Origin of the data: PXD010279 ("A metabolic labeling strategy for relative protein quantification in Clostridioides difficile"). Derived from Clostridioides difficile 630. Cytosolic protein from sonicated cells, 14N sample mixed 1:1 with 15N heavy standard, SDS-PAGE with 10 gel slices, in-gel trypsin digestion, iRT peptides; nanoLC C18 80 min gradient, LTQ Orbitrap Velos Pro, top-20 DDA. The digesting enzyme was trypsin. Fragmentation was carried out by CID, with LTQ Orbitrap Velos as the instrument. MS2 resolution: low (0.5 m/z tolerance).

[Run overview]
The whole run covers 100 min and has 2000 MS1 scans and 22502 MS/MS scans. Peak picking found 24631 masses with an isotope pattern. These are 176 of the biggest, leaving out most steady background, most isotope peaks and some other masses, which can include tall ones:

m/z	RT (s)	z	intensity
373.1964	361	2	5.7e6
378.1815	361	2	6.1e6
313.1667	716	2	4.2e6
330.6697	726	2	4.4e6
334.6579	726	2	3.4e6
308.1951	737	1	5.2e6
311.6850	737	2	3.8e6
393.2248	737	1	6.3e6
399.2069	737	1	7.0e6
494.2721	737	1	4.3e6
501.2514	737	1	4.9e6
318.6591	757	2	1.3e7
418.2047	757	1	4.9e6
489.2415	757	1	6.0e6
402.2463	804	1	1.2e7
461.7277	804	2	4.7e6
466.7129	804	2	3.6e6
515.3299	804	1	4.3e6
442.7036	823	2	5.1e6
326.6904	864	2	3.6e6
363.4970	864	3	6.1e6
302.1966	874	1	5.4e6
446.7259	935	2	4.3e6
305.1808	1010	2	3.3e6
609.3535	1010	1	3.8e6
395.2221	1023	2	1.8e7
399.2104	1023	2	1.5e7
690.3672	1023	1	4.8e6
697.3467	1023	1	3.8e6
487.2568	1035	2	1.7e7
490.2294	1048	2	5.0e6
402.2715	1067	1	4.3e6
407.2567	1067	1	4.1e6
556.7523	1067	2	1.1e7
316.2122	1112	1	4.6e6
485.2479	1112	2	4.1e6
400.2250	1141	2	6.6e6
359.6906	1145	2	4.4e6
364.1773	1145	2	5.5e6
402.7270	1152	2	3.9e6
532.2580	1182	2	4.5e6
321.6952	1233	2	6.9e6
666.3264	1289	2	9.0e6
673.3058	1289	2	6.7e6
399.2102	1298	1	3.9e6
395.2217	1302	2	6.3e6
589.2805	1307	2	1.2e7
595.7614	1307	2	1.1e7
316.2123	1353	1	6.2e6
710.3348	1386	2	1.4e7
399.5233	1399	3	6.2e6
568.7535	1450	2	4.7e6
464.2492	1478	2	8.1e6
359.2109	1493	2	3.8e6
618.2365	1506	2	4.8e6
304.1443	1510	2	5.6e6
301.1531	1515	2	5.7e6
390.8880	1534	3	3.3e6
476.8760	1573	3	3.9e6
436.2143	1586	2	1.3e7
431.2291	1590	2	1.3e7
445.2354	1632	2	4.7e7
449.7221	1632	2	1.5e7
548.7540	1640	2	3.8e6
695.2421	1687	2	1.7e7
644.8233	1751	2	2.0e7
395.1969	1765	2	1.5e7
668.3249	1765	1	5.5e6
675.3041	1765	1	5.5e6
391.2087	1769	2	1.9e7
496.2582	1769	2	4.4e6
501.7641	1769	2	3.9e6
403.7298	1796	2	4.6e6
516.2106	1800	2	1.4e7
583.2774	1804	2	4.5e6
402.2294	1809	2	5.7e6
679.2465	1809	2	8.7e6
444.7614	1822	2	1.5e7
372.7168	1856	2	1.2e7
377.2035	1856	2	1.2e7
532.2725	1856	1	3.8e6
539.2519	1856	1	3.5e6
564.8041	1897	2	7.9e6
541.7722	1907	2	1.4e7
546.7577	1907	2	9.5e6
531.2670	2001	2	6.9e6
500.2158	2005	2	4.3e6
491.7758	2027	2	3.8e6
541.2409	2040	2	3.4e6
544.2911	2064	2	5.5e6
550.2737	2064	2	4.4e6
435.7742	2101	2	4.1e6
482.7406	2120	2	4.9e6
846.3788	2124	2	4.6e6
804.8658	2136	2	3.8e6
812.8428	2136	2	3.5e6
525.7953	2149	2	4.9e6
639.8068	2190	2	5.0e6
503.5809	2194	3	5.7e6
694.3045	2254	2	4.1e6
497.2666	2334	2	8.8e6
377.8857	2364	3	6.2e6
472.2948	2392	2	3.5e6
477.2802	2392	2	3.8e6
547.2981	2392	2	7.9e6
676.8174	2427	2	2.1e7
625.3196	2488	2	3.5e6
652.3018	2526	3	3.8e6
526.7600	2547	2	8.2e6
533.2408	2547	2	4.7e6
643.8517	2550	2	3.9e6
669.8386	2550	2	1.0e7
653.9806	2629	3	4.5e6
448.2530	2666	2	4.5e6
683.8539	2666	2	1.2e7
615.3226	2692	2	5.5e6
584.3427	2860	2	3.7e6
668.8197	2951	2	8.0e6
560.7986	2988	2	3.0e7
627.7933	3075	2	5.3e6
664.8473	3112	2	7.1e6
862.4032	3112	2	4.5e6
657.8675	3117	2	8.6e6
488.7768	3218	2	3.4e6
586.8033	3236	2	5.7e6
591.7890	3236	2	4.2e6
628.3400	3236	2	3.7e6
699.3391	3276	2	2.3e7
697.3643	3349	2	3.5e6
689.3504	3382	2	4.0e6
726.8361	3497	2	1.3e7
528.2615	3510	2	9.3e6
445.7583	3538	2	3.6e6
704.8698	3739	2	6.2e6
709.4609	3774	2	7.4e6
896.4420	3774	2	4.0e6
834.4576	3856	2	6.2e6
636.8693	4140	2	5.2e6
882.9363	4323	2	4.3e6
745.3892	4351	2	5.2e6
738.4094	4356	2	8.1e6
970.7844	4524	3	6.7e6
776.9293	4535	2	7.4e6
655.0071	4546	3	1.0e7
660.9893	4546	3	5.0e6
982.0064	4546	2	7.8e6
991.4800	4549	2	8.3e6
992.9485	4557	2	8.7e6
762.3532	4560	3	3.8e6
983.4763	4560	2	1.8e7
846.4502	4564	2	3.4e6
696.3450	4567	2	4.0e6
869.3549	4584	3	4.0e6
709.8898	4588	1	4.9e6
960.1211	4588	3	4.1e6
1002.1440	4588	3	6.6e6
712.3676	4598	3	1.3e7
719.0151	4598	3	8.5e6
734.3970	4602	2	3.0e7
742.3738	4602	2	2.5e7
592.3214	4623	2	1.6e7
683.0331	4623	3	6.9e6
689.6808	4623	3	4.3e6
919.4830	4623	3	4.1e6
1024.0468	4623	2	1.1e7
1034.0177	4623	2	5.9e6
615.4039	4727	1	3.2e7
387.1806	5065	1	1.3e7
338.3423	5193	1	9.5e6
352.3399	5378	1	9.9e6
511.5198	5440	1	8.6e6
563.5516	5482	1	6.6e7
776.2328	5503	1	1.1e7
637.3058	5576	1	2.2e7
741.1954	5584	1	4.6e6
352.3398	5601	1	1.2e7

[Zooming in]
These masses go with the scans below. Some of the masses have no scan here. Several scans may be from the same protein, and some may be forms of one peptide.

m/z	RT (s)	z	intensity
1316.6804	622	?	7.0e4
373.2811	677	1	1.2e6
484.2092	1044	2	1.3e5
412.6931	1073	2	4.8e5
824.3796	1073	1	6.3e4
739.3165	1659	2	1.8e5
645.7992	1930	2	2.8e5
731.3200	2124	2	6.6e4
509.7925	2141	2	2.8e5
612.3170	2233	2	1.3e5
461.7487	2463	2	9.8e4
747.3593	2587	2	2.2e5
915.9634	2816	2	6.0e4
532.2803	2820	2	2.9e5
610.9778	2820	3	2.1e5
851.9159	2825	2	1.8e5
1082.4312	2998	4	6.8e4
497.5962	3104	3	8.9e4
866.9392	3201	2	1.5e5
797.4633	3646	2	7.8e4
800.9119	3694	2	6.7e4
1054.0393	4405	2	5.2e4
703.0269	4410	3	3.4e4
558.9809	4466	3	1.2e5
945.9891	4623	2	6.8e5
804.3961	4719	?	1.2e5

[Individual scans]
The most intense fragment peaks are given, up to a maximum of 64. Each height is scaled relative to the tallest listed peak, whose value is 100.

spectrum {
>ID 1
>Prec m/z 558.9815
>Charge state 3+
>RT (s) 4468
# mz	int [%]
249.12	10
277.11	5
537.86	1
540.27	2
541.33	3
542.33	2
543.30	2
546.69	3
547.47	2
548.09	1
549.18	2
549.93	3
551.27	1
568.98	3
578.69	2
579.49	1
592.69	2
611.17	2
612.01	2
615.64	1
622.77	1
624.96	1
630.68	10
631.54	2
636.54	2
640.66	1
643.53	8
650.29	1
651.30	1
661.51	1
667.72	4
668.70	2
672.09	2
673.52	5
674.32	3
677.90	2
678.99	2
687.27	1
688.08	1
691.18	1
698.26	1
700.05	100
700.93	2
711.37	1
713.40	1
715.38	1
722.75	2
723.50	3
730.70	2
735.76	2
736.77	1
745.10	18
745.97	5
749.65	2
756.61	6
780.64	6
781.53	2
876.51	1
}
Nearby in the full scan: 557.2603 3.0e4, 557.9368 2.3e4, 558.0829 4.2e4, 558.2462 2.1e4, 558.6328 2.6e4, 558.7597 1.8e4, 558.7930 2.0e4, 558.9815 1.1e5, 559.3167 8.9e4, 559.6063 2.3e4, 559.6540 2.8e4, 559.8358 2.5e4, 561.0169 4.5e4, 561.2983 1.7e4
Best candidate: YILESLVEENKLPK [0.90]
Protein: Phosphoglucomutase (pgmA, Q183L5)
Fragment matches:
249.12  a2
277.11  b2
643.53  y11++
700.05  y12++

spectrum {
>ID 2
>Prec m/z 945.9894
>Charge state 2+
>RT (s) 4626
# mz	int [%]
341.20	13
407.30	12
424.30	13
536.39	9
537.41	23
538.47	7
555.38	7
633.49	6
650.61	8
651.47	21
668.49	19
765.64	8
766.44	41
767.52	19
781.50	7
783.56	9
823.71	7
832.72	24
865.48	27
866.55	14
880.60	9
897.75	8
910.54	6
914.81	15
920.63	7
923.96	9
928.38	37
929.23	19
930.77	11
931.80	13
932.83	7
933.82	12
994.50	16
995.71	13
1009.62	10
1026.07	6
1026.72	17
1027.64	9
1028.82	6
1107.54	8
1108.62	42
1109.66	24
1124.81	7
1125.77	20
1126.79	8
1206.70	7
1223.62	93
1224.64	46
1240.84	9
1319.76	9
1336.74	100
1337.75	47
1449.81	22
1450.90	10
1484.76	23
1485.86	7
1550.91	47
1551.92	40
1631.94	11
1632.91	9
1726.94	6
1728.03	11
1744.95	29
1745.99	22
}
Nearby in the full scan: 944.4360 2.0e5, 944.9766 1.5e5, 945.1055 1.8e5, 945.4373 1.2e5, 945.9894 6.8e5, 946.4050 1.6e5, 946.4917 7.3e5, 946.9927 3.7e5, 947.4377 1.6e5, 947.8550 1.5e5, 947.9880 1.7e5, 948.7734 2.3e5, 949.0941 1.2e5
Best candidate: NLITILDNEVDDEFIK [0.99]
Protein: Phosphoglucomutase (pgmA, Q183L5)
Fragment matches:
341.20  b3
407.30  y3
424.30  b4-H2O
536.39  y4
537.41  b5-H2O
555.38  b5
633.49  y5-H2O
650.61  b6-H2O
651.47  b6-NH3 or y5
668.49  b6
765.64  b7-H2O
766.44  y6
767.52  y6 13C
783.56  b7
823.71  y14-H2O++
832.72  y14++
865.48  y7
866.55  y7 13C
880.60  b8-NH3
994.50  y8
1009.62  b9-NH3
1026.72  b9
1027.64  b9 13C
1108.62  y9
1109.66  y9 13C
1125.77  b10
1126.79  b10 13C
1206.70  y10-NH3
1223.62  y10
1224.64  y10 13C
1240.84  b11
1319.76  y11-NH3
1336.74  y11
1337.75  y11 13C
1449.81  y12
1450.90  y12 13C
1484.76  b13
1485.86  b13 13C
1550.91  y13
1551.92  y13 13C
1631.94  b14
1632.91  b14 13C
1726.94  b15-H2O
1744.95  b15
1745.99  b15 13C

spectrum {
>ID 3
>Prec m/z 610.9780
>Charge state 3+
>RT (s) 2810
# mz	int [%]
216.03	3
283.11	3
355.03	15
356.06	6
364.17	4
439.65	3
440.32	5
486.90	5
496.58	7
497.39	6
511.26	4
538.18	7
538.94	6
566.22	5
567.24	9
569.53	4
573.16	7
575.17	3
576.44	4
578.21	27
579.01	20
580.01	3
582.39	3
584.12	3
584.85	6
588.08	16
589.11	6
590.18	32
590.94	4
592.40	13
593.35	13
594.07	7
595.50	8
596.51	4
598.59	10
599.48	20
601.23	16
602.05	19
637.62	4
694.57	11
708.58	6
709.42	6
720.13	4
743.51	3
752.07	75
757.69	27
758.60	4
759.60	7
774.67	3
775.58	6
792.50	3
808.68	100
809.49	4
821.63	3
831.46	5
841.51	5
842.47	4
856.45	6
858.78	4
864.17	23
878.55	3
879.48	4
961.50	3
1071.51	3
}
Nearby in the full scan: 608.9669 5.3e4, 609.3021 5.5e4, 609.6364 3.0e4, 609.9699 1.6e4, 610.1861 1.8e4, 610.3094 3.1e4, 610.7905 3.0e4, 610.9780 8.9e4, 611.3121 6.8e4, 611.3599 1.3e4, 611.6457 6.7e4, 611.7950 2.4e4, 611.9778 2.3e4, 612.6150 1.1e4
Best candidate: NTLDNVSDNVNEQLKK [0.99]
Protein: DUF1002 domain-containing protein (CD630_14960, Q18C18)
Fragment matches:
216.03  b2
486.90  y8++
588.08  y10++
694.57  y12++
752.07  y13++
808.68  y14++

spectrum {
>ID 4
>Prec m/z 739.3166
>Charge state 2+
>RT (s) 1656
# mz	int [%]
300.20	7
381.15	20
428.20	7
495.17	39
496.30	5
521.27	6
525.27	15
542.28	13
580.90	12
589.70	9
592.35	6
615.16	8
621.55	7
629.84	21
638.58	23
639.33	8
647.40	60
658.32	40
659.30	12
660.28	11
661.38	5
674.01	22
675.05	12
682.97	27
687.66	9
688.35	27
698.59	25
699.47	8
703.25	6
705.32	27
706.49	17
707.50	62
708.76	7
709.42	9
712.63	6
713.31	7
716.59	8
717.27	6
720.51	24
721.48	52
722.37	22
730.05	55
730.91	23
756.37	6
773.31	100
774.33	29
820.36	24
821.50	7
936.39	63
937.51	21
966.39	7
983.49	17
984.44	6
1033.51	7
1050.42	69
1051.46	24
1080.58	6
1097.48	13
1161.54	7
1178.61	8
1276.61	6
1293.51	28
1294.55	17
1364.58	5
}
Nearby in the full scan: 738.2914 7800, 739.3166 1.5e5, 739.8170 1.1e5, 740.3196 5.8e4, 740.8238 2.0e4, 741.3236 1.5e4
Best candidate: IADQNYDYNSM[Oxidation]K [0.99]
Protein: DUF1002 domain-containing protein (CD630_14960, Q18C18)
Fragment matches:
300.20  b3
381.15  y3
428.20  b4
495.17  y4
496.30  y4 13C
525.27  b5-NH3
542.28  b5
580.90  y9-H2O++
589.70  y9++
647.40  y10++
658.32  y5
659.30  y5 13C
682.97  y11++
688.35  b6-NH3
705.32  b6
730.05  parent-H2O++
756.37  y6-NH3
773.31  y6
774.33  y6 13C
820.36  b7
821.50  b7 13C
936.39  y7
937.51  y7 13C
966.39  b8-NH3
983.49  b8
984.44  b8 13C
1033.51  y8-NH3
1050.42  y8
1051.46  y8 13C
1080.58  b9-NH3
1097.48  b9
1161.54  y9-NH3
1178.61  y9
1276.61  y10-NH3
1293.51  y10
1294.55  y10 13C
1364.58  y11

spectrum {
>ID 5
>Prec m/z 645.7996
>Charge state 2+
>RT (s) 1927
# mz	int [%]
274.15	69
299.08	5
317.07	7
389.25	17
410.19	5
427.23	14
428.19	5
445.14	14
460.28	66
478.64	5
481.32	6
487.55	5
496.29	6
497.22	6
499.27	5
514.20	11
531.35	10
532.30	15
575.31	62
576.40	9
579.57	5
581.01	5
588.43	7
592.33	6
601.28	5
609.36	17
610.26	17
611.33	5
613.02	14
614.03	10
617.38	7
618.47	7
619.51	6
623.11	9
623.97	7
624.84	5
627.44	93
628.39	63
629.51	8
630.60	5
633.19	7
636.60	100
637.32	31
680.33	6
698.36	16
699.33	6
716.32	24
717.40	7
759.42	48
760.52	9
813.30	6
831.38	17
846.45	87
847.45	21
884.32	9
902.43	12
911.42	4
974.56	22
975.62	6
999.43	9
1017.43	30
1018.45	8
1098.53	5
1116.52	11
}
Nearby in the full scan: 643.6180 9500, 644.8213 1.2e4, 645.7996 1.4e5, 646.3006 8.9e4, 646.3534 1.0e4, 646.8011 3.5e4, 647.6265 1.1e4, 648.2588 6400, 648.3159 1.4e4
Best candidate: DGGSQSLADADVR [0.99]
Protein: Glycine reductase complex component B subunits alpha and beta (Selenoprotein PB alpha/beta) (grdE, Q185M5)
Fragment matches:
274.15  y2
299.08  b4-H2O
317.07  b4
389.25  y3
427.23  b5-H2O
445.14  b5
460.28  y4
514.20  b6-H2O
531.35  y10++
532.30  b6
575.31  y5
576.40  y5 13C
588.43  y12++
617.38  a7
636.60  parent-H2O++
698.36  b8-H2O
716.32  b8
717.40  b8 13C
759.42  y7
760.52  y7 13C
813.30  b9-H2O
831.38  b9
846.45  y8
847.45  y8 13C
884.32  b10-H2O
902.43  b10
974.56  y9
975.62  y9 13C
999.43  b11-H2O
1017.43  b11
1018.45  b11 13C
1098.53  b12-H2O
1116.52  b12

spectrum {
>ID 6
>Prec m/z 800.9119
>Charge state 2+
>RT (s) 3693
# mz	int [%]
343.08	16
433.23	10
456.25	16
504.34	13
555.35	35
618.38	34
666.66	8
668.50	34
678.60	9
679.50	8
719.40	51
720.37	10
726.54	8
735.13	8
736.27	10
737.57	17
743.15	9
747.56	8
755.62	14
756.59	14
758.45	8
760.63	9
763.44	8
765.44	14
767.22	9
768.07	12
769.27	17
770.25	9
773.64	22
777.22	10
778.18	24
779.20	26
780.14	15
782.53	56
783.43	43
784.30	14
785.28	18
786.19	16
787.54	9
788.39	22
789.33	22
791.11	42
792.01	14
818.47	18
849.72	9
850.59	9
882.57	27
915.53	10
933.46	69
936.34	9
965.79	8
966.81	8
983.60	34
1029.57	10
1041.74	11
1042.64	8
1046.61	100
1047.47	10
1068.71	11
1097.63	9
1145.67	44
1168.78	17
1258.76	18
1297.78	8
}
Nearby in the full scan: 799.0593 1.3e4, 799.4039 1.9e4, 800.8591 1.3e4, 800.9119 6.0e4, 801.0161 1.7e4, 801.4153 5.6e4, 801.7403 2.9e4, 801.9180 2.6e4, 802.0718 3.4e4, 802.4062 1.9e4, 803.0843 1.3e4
Best candidate: DQVLVLDVTNAEER [0.99]
Protein: DUF1002 domain-containing protein (CD630_14960, Q18C18)
Fragment matches:
343.08  b3
433.23  y3
456.25  b4
504.34  y4
555.35  b5
618.38  y5
668.50  b6
719.40  y6
720.37  y6 13C
765.44  b7-H2O
818.47  y7
882.57  b8
915.53  y8-H2O
933.46  y8
983.60  b9
1029.57  y9-NH3
1046.61  y9
1047.47  y9 13C
1097.63  b10
1145.67  y10
1168.78  b11
1258.76  y11
1297.78  b12

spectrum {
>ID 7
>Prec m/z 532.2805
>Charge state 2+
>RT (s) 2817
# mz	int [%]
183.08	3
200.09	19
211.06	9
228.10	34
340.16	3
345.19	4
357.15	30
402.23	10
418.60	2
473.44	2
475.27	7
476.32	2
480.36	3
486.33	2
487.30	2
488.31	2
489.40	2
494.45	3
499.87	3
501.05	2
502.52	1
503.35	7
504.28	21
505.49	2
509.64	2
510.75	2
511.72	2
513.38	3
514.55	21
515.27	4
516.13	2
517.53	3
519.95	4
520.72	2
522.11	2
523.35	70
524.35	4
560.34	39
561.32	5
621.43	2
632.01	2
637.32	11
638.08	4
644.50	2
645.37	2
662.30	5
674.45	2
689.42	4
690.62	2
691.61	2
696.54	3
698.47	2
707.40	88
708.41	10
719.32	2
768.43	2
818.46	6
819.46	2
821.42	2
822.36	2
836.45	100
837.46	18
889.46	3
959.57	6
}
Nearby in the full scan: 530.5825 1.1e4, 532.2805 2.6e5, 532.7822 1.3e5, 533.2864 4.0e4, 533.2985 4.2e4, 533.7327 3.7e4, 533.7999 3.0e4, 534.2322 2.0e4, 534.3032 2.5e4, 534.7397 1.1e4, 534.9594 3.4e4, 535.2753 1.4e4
Best candidate: NLEFGTGGLR [0.99]
Protein: Phosphoglucomutase (pgmA, Q183L5)
Fragment matches:
200.09  a2
211.06  b2-NH3
228.10  b2
340.16  b3-NH3
357.15  b3
402.23  y4
475.27  y9++
487.30  b4-NH3
503.35  y5
504.28  b4
523.35  parent-H2O++
560.34  y6
561.32  b5
662.30  b6
689.42  y7-H2O
707.40  y7
708.41  y7 13C
719.32  b7
818.46  y8-H2O
836.45  y8
837.46  y8 13C
889.46  b9

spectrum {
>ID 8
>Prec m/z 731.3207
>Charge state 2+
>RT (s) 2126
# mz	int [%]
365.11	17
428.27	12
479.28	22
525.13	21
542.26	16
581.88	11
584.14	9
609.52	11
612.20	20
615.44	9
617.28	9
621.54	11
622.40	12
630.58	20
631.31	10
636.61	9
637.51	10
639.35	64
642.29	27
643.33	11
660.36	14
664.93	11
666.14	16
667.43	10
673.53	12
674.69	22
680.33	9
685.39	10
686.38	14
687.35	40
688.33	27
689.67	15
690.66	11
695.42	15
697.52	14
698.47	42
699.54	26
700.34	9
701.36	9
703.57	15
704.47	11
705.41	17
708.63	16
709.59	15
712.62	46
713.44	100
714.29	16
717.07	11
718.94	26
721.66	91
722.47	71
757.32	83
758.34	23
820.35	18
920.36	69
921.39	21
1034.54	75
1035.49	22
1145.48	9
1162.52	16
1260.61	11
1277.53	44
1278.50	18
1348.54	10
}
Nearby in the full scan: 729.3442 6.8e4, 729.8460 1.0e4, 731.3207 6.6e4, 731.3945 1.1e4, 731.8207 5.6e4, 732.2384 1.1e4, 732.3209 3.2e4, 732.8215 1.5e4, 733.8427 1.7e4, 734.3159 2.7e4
Relative to scan 4, the neutral mass is about 15.99 Da lighter. Shared peaks include scan 4's b4, b5, b6 and b7. Moved by the same mass: that scan's y3 to 365.11, y4 to 479.28, y5 to 642.29, y6 to 757.32, y7 to 920.36.
Best candidate: IADQNYDYNSMK [0.99]
Protein: DUF1002 domain-containing protein (CD630_14960, Q18C18)
Fragment matches:
365.11  y3
428.27  b4
479.28  y4
542.26  b5
581.88  y9++
639.35  y10++
642.29  y5
643.33  y5 13C
687.35  b6-H2O
705.41  b6
757.32  y6
758.34  y6 13C
820.35  b7
920.36  y7
921.39  y7 13C
1034.54  y8
1035.49  y8 13C
1145.48  y9-NH3
1162.52  y9
1277.53  y10
1278.50  y10 13C
1348.54  y11

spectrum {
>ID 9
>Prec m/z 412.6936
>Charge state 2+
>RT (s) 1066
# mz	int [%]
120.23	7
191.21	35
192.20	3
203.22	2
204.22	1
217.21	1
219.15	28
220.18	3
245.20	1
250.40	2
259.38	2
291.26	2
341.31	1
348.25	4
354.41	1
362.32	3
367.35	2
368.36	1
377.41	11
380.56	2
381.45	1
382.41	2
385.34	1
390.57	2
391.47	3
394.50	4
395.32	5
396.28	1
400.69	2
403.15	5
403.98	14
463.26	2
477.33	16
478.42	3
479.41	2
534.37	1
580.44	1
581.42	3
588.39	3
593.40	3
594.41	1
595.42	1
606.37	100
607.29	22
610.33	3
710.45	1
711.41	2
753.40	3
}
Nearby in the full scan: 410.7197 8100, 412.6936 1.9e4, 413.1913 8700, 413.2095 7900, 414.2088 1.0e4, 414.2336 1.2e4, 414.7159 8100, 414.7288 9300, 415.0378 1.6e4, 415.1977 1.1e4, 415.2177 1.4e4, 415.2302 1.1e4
Best candidate: AFEDASGK [0.99]
Protein: DUF1002 domain-containing protein (CD630_14960, Q18C18)
Fragment matches:
120.23  imm(F)
191.21  a2
219.15  b2
291.26  y3
348.25  b3
362.32  y4
377.41  y7++
403.98  parent-H2O++
477.33  y5
478.42  y5 13C
588.39  y6-H2O
593.40  a6
606.37  y6
607.29  y6 13C
753.40  y7

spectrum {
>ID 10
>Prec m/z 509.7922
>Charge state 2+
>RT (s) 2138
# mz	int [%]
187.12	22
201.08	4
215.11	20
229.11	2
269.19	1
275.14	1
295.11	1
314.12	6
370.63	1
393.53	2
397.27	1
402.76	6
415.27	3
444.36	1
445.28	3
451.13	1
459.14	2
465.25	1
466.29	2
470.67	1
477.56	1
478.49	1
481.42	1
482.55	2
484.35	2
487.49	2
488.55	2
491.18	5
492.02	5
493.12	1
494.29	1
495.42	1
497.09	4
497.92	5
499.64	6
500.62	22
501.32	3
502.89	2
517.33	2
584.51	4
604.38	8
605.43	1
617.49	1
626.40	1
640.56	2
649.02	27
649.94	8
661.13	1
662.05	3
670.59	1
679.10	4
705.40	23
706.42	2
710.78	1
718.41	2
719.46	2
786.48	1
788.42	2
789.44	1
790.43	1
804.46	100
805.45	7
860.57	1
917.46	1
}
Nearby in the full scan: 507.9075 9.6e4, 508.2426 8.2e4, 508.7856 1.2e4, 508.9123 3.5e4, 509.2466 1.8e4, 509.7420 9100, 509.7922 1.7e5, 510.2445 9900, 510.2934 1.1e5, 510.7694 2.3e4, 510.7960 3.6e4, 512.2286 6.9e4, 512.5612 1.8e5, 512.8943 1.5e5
Best candidate: TIVTSELGAK [0.99]
Protein: Phosphoglucomutase (pgmA, Q183L5)
Fragment matches:
187.12  a2
201.08  y2-NH3
215.11  b2
314.12  b3
402.76  y8++
415.27  b4
500.62  parent-H2O++
604.38  y6
605.43  y6 13C
705.40  y7
706.42  y7 13C
804.46  y8
805.45  y8 13C

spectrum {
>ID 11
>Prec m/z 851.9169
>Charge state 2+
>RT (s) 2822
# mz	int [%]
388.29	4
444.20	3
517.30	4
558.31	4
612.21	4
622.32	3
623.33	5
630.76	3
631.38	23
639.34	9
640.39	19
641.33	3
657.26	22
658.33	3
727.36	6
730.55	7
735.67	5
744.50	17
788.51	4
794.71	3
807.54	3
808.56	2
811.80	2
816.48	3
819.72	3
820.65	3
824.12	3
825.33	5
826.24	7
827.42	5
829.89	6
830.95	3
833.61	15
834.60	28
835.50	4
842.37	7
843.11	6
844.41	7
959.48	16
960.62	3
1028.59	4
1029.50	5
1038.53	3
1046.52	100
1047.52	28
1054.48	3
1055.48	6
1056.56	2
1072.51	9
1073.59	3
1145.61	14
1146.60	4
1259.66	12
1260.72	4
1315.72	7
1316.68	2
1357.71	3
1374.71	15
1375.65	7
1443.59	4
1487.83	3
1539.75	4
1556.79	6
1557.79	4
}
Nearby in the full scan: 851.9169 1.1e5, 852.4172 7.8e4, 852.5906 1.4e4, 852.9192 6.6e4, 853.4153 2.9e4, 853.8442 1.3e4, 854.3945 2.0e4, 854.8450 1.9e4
Best candidate: NTLDNVSDNVNEQLK [0.99]
Protein: DUF1002 domain-containing protein (CD630_14960, Q18C18)
Fragment matches:
388.29  y3
444.20  b4
517.30  y4
558.31  b5
631.38  y5
639.34  b6-H2O
640.39  b6-NH3
641.33  b6-NH3 13C
657.26  b6
658.33  b6 13C
727.36  b7-NH3
730.55  y6
744.50  y13++ or b7
842.37  b8-NH3
843.11  parent-H2O++
844.41  y7
959.48  y8
960.62  y8 13C
1028.59  y9-H2O
1029.50  y9-NH3
1046.52  y9
1047.52  y9 13C
1054.48  b10-H2O
1055.48  b10-NH3
1056.56  b10-NH3 13C
1072.51  b10
1073.59  b10 13C
1145.61  y10
1146.60  y10 13C
1259.66  y11
1260.72  y11 13C
1315.72  b12
1316.68  b12 13C
1357.71  y12-NH3
1374.71  y12
1375.65  y12 13C
1443.59  b13
1487.83  y13
1539.75  b14-NH3
1556.79  b14
1557.79  b14 13C

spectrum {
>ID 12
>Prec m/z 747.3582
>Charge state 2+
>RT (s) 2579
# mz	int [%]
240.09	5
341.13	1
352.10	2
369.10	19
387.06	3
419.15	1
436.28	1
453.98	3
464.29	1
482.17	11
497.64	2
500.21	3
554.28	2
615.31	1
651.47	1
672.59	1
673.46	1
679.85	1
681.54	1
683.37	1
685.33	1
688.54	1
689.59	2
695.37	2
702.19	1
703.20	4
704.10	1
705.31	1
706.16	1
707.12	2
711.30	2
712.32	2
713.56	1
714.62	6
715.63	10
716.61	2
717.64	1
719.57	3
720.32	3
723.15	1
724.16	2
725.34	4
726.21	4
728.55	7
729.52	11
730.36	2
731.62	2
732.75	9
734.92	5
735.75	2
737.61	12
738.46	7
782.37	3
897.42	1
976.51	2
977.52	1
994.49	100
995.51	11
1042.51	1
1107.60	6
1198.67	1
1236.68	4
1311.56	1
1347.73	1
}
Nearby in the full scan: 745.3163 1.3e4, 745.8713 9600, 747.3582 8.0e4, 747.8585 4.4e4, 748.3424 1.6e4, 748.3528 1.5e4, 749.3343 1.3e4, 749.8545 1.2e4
Best candidate: EQELPDSNFSTVK [0.99]
Protein: Phosphoglucomutase (pgmA, Q183L5)
Fragment matches:
240.09  b2-H2O
369.10  b3-H2O
387.06  b3
482.17  b4-H2O
497.64  y9++
500.21  b4
554.28  y10++
712.32  b6
994.49  y9
995.51  y9 13C
1107.60  y10
1236.68  y11

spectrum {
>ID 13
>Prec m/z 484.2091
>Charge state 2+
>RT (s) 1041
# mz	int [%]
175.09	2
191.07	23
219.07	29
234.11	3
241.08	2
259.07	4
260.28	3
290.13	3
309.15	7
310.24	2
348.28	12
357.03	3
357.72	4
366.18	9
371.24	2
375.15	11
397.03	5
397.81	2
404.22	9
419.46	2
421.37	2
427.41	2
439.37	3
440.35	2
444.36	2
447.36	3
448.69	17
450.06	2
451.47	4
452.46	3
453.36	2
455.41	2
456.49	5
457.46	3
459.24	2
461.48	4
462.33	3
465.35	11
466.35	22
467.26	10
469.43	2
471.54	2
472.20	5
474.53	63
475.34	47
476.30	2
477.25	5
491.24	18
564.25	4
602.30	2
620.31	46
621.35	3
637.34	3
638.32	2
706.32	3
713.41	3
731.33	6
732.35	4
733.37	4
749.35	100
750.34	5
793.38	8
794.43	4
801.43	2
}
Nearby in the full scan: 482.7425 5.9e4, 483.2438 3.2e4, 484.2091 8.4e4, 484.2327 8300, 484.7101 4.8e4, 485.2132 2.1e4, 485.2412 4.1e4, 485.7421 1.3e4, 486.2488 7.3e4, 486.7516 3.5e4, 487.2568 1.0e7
Best candidate: AFEESNDR [0.99]
Protein: Phosphoglucomutase (pgmA, Q183L5)
Fragment matches:
175.09  y1
191.07  a2
219.07  b2
290.13  y2
348.28  b3
366.18  y6-H2O++
375.15  y6++
404.22  y3
448.69  y7++
459.24  b4-H2O
477.25  b4
491.24  y4
564.25  b5
602.30  y5-H2O
620.31  y5
621.35  y5 13C
731.33  y6-H2O
749.35  y6
750.34  y6 13C
793.38  b7
794.43  b7 13C

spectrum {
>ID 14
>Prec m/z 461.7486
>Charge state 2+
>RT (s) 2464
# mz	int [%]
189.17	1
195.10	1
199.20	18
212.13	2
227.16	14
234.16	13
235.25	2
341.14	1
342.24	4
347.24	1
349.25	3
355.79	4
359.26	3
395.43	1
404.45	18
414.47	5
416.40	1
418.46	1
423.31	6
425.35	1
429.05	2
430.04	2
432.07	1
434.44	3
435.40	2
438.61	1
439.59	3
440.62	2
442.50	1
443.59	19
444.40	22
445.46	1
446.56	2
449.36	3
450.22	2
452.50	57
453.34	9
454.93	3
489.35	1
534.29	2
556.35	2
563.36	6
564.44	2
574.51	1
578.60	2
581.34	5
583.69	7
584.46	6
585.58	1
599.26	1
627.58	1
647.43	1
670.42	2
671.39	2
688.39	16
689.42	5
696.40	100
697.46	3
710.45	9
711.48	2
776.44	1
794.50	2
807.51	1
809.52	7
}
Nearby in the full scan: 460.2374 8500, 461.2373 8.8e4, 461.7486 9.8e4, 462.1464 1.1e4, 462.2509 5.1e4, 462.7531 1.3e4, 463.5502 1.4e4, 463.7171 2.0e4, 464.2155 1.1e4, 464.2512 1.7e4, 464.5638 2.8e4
Best candidate: IIDFSAEK [0.99]
Protein: Aminopeptidase (CD630_35950, Q181J7)
Fragment matches:
199.20  a2
227.16  b2
342.24  b3
452.50  parent-H2O++
563.36  y5-H2O
564.44  y5-H2O 13C
581.34  y5
696.40  y6
697.46  y6 13C
809.52  y7

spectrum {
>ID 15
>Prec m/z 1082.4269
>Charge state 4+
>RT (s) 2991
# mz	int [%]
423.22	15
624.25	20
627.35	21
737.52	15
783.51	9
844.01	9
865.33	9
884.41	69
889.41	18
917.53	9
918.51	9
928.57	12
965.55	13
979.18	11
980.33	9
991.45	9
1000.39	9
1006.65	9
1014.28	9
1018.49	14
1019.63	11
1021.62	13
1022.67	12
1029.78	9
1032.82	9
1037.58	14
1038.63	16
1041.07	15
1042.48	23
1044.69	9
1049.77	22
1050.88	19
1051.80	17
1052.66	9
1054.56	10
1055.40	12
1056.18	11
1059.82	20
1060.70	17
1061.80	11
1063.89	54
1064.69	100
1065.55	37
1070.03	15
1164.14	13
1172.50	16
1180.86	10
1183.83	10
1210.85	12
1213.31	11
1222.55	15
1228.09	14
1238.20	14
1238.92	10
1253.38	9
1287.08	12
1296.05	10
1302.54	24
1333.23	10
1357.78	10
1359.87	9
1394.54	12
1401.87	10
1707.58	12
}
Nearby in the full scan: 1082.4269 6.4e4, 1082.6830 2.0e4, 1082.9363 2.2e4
Best candidate: NDTSSNNENNDSSQTN[Deamidated]EDNTTNNSENQSNNNDSVGFFEK [0.10] / NDTSSNNENNDSSQTNEDNTTNNSEN[Deamidated]QSNNNDSVGFFEK [0.10] / NDTSSNNENN[Deamidated]DSSQTNEDNTTNNSENQSNNNDSVGFFEK [0.10] / NDTSSNNEN[Deamidated]NDSSQTNEDNTTNNSENQSNNNDSVGFFEK [0.10]
The doubt is over which residue is modified.
Protein: DUF1002 domain-containing protein (CD630_14960, Q18C18), if the peptide is right
Fragment matches for the leading candidate:
423.22  y3
627.35  y5
928.57  y8
965.55  y17++
1042.48  y9
1063.89  y19-H2O++
1180.86  y21++
1238.20  y22++
1302.54  y23++
1357.78  y12

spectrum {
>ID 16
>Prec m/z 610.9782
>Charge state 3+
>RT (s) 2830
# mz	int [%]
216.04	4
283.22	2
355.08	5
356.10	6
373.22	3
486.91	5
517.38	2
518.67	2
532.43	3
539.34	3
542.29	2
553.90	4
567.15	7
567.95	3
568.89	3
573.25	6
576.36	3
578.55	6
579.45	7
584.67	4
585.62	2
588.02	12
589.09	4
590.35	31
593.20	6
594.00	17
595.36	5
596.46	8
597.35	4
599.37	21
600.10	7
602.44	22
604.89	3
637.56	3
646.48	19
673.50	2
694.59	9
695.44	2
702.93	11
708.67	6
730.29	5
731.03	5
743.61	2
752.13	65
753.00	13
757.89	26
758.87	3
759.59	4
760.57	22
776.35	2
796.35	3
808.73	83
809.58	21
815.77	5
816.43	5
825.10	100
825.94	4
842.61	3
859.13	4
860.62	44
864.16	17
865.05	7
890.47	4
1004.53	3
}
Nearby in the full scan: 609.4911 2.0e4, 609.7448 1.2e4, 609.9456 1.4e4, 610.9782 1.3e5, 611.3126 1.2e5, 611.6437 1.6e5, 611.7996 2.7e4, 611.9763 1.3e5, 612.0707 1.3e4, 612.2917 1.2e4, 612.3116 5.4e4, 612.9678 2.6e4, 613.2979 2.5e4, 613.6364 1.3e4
Same precursor as scan 3 and at about the same time. The peaks in common include that scan's b2, y8++, y10++, y12++, y13++ and y14++.
Best candidate: NTLDNVSDNVNEQLKK [0.99]
Protein: DUF1002 domain-containing protein (CD630_14960, Q18C18)
Fragment matches:
216.04  b2
486.91  y8++
588.02  y10++
594.00  b11++
637.56  y11++
694.59  y12++
752.13  y13++
759.59  y6
808.73  y14++

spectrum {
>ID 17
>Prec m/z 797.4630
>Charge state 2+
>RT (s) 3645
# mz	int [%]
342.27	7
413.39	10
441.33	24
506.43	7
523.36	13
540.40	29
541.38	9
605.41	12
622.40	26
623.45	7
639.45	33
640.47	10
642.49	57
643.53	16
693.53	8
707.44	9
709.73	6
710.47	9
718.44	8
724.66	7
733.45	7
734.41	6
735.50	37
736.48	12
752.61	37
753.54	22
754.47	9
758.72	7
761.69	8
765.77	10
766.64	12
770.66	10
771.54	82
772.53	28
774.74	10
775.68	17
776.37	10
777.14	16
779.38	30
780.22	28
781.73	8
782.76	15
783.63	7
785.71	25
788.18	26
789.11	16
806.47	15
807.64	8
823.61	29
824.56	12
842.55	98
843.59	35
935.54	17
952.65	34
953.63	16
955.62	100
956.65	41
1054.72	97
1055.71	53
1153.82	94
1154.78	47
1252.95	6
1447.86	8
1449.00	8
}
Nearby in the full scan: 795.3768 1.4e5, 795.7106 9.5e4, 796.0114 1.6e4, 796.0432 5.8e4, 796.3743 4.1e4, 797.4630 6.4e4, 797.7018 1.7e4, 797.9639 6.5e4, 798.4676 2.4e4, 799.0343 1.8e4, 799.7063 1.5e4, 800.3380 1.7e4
Best candidate: LNNVVVIAEPIDGLK [0.99]
Protein: Glycine reductase complex component B subunits alpha and beta (Selenoprotein PB alpha/beta) (grdE, Q185M5)
Fragment matches:
342.27  b3
413.39  a4
441.33  b4
523.36  b5-NH3
540.40  b5
541.38  b5 13C
622.40  b6-NH3
623.45  b6-NH3 13C
639.45  b6
640.47  b6 13C
642.49  y6
643.53  y6 13C
724.66  a7
735.50  b7-NH3
736.48  b7-NH3 13C
752.61  b7
771.54  y7
772.53  y7 13C
823.61  b8
842.55  y8
843.59  y8 13C
935.54  b9-NH3
952.65  b9
953.63  b9 13C
955.62  y9
956.65  y9 13C
1054.72  y10
1055.71  y10 13C
1153.82  y11
1154.78  y11 13C
1252.95  y12
1447.86  b14
1449.00  b14 13C

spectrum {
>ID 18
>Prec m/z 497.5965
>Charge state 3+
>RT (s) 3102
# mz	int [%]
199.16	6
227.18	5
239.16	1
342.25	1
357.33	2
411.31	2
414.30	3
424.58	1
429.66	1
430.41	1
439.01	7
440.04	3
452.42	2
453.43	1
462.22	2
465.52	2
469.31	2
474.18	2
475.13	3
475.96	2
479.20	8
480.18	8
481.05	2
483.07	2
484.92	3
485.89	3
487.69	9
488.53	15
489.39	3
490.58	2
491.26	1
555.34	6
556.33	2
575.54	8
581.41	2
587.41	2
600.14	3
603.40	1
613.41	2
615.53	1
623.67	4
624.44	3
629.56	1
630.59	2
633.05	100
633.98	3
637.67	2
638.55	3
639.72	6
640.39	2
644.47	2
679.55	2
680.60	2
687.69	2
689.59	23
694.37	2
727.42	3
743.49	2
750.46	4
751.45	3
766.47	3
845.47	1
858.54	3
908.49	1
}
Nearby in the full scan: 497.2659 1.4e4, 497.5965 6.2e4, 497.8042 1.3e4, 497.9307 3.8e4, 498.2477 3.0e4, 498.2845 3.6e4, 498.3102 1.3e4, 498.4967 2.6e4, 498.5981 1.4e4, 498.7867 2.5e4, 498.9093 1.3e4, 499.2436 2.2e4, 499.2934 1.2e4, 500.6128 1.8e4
Best candidate: ILDYKDGVDDLPK [0.99]
Protein: Phosphoglucomutase (pgmA, Q183L5)
Fragment matches:
199.16  a2
575.54  y10++
633.05  y11++
689.59  y12++
743.49  y7
858.54  y8

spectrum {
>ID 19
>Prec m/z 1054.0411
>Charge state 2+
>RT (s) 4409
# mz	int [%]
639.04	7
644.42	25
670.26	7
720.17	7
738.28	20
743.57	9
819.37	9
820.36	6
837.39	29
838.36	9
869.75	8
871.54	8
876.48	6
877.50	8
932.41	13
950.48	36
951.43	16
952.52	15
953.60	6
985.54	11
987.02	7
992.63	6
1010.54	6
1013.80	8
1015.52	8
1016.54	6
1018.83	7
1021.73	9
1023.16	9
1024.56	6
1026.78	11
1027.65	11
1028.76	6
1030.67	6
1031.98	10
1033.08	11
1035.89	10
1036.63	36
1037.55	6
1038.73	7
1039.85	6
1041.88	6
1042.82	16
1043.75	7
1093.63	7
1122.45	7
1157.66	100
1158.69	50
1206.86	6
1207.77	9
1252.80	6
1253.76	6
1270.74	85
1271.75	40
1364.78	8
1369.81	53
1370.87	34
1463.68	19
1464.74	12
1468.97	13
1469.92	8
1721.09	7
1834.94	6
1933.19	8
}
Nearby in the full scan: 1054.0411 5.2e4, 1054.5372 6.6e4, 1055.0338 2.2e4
Best candidate: DSSGEYVVLN[Deamidated]GNQVGSLLVR [0.98]
Protein: Phosphoglucomutase (pgmA, Q183L5)
Fragment matches:
644.42  y6
720.17  b7-H2O
738.28  b7
743.57  y7
819.37  b8-H2O
837.39  b8
838.36  b8 13C
871.54  y8
932.41  b9-H2O
950.48  b9
951.43  b9 13C
985.54  y9
1024.56  y10-H2O
1042.82  y10
1043.75  y10 13C
1122.45  b11
1157.66  y11
1158.69  y11 13C
1252.80  y12-H2O
1253.76  y12-NH3
1270.74  y12
1271.75  y12 13C
1364.78  b13
1369.81  y13
1370.87  y13 13C
1463.68  b14
1464.74  b14 13C
1468.97  y14
1469.92  y14 13C

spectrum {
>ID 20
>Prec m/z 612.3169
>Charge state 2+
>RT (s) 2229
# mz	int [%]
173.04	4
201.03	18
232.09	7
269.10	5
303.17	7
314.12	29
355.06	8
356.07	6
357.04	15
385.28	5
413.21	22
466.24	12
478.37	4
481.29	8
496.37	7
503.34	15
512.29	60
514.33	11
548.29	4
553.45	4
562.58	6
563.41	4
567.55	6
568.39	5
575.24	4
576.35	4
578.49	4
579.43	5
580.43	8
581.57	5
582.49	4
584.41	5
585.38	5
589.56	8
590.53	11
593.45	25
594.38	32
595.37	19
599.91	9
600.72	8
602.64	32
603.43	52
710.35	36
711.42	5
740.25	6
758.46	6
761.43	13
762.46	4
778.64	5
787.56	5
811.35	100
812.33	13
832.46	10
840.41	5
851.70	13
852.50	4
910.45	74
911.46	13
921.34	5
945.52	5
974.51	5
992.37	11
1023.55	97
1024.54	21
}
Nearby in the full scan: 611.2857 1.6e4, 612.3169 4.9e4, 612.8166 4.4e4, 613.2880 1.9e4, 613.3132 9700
Best candidate: TVIVTDEYAGR [0.99]
Protein: Glycine reductase complex component B subunits alpha and beta (Selenoprotein PB alpha/beta) (grdE, Q185M5)
Fragment matches:
173.04  a2
201.03  b2
232.09  y2
303.17  y3
314.12  b3
385.28  a4
413.21  b4
466.24  y4
496.37  b5-H2O
503.34  y9-H2O++
512.29  y9++
514.33  b5
603.43  parent-H2O++
710.35  y6
711.42  y6 13C
758.46  b7
811.35  y7
812.33  y7 13C
910.45  y8
911.46  y8 13C
921.34  b8
974.51  b9-H2O
992.37  b9
1023.55  y9
1024.54  y9 13C

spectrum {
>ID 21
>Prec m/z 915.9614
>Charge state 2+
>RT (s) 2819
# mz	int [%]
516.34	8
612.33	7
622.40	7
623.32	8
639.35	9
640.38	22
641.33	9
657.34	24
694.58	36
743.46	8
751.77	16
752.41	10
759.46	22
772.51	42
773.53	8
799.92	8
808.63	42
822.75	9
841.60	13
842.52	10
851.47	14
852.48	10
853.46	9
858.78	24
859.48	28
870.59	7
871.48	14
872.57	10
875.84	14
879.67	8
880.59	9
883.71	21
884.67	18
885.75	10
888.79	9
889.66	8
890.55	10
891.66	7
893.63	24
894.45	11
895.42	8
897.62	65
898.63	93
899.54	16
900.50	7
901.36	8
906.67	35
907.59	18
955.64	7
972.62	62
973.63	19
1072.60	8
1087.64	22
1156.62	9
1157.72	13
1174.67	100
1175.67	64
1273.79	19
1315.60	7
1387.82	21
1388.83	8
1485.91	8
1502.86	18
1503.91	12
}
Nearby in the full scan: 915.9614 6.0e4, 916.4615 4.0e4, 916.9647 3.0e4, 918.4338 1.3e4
The same neutral mass as scan 16, in a different charge state and at about the same time. The peaks in common include that scan's y6, y12++ and y14++.
Best candidate: NTLDNVSDNVNEQLKK [0.99]
Protein: DUF1002 domain-containing protein (CD630_14960, Q18C18)
Fragment matches:
516.34  y4
639.35  b6-H2O
640.38  b6-NH3
641.33  b6-NH3 13C
657.34  b6
694.58  y12++
759.46  y6
808.63  y14++
841.60  y7-NH3
859.48  b8
906.67  parent-H2O++
972.62  y8
973.63  y8 13C
1072.60  b10
1087.64  y9
1157.72  y10-NH3
1174.67  y10
1175.67  y10 13C
1273.79  y11
1315.60  b12
1387.82  y12
1388.83  y12 13C
1485.91  y13-NH3
1502.86  y13
1503.91  y13 13C

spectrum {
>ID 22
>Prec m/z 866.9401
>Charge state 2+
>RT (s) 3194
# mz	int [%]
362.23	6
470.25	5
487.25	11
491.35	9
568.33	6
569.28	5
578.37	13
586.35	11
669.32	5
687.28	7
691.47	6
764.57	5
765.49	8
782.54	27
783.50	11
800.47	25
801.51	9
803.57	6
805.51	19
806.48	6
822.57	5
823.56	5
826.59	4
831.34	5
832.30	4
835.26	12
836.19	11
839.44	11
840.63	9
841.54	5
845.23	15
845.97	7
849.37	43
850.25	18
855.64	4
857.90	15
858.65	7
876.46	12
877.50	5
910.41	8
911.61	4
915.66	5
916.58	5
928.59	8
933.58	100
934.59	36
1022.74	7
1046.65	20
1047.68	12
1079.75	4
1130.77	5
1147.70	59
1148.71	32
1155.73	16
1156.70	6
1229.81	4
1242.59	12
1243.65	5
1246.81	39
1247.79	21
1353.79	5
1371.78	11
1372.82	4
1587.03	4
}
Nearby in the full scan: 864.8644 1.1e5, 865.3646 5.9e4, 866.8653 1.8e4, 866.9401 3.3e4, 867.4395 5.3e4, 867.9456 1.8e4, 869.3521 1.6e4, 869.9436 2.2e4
Best candidate: DGTNVVTLGANLSESQK [0.99]
Protein: DUF1002 domain-containing protein (CD630_14960, Q18C18)
Fragment matches:
362.23  y3
470.25  b5-NH3
487.25  b5
491.35  y4
568.33  b6-H2O
578.37  y5
586.35  b6
669.32  b7-H2O
687.28  b7
691.47  y6
782.54  b8-H2O
800.47  b8
801.51  b8 13C
805.51  y7
806.48  y7 13C
839.44  b9-H2O
857.90  parent-H2O++
876.46  y8
877.50  y8 13C
915.66  y9-H2O
916.58  y9-NH3
928.59  b10
933.58  y9
934.59  y9 13C
1046.65  y10
1047.68  y10 13C
1147.70  y11
1148.71  y11 13C
1155.73  b12
1156.70  b12 13C
1229.81  y12-NH3
1242.59  b13
1243.65  b13 13C
1246.81  y12
1247.79  y12 13C
1353.79  b14-H2O
1371.78  b14
1372.82  b14 13C

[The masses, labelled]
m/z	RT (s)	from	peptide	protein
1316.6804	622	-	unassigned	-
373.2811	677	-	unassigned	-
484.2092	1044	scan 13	AFEESNDR	pgmA
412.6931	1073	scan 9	AFEDASGK	DUF1002 domain-containing protein (Q18C18)
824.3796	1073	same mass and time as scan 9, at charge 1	AFEDASGK	DUF1002 domain-containing protein (Q18C18)
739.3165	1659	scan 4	IADQNYDYNSM[Oxidation]K	DUF1002 domain-containing protein (Q18C18)
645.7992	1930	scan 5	DGGSQSLADADVR	grdE
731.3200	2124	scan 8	IADQNYDYNSMK	DUF1002 domain-containing protein (Q18C18)
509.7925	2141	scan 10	TIVTSELGAK	pgmA
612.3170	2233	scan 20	TVIVTDEYAGR	grdE
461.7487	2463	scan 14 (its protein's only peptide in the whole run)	IIDFSAEK	Aminopeptidase (Q181J7) (rests on one peptide)
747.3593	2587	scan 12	EQELPDSNFSTVK	pgmA
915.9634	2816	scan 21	NTLDNVSDNVNEQLKK	DUF1002 domain-containing protein (Q18C18)
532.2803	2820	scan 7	NLEFGTGGLR	pgmA
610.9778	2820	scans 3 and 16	NTLDNVSDNVNEQLKK	DUF1002 domain-containing protein (Q18C18)
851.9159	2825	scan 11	NTLDNVSDNVNEQLK	DUF1002 domain-containing protein (Q18C18)
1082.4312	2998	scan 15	NDTSSNNENNDSSQTN[Deamidated]EDNTTNNSENQSNNNDSVGFFEK (only a guess)	DUF1002 domain-containing protein (Q18C18), if the peptide is right
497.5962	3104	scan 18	ILDYKDGVDDLPK	pgmA
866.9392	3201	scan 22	DGTNVVTLGANLSESQK	DUF1002 domain-containing protein (Q18C18)
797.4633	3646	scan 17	LNNVVVIAEPIDGLK	grdE
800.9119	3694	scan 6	DQVLVLDVTNAEER	DUF1002 domain-containing protein (Q18C18)
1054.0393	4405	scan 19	DSSGEYVVLN[Deamidated]GNQVGSLLVR	pgmA
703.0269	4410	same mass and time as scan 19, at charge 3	DSSGEYVVLN[Deamidated]GNQVGSLLVR	pgmA
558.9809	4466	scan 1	YILESLVEENKLPK	pgmA
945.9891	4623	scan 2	NLITILDNEVDDEFIK	pgmA
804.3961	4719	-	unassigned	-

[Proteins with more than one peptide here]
- Scans 1, 2, 7, 10, 12, 13, 18 and 19: 8 peptides of Phosphoglucomutase (pgmA, Q183L5). These scans cover residues 41-50, 199-214, 265-277, 318-351, 359-368, 393-400 and 499-511 of its 568 residues.
- Scans 3, 4, 6, 8, 9, 11, 16, 21 and 22: 6 peptides of DUF1002 domain-containing protein (CD630_14960, Q18C18). These scans cover residues 27-43, 55-68, 148-155 and 236-263 of its 391 residues. Scan 15 may belong here too.
- Scans 5, 17 and 20: 3 peptides of Glycine reductase complex component B subunits alpha and beta (Selenoprotein PB alpha/beta) (grdE, Q185M5). These scans cover residues 131-145 and 335-358 of its 428 residues.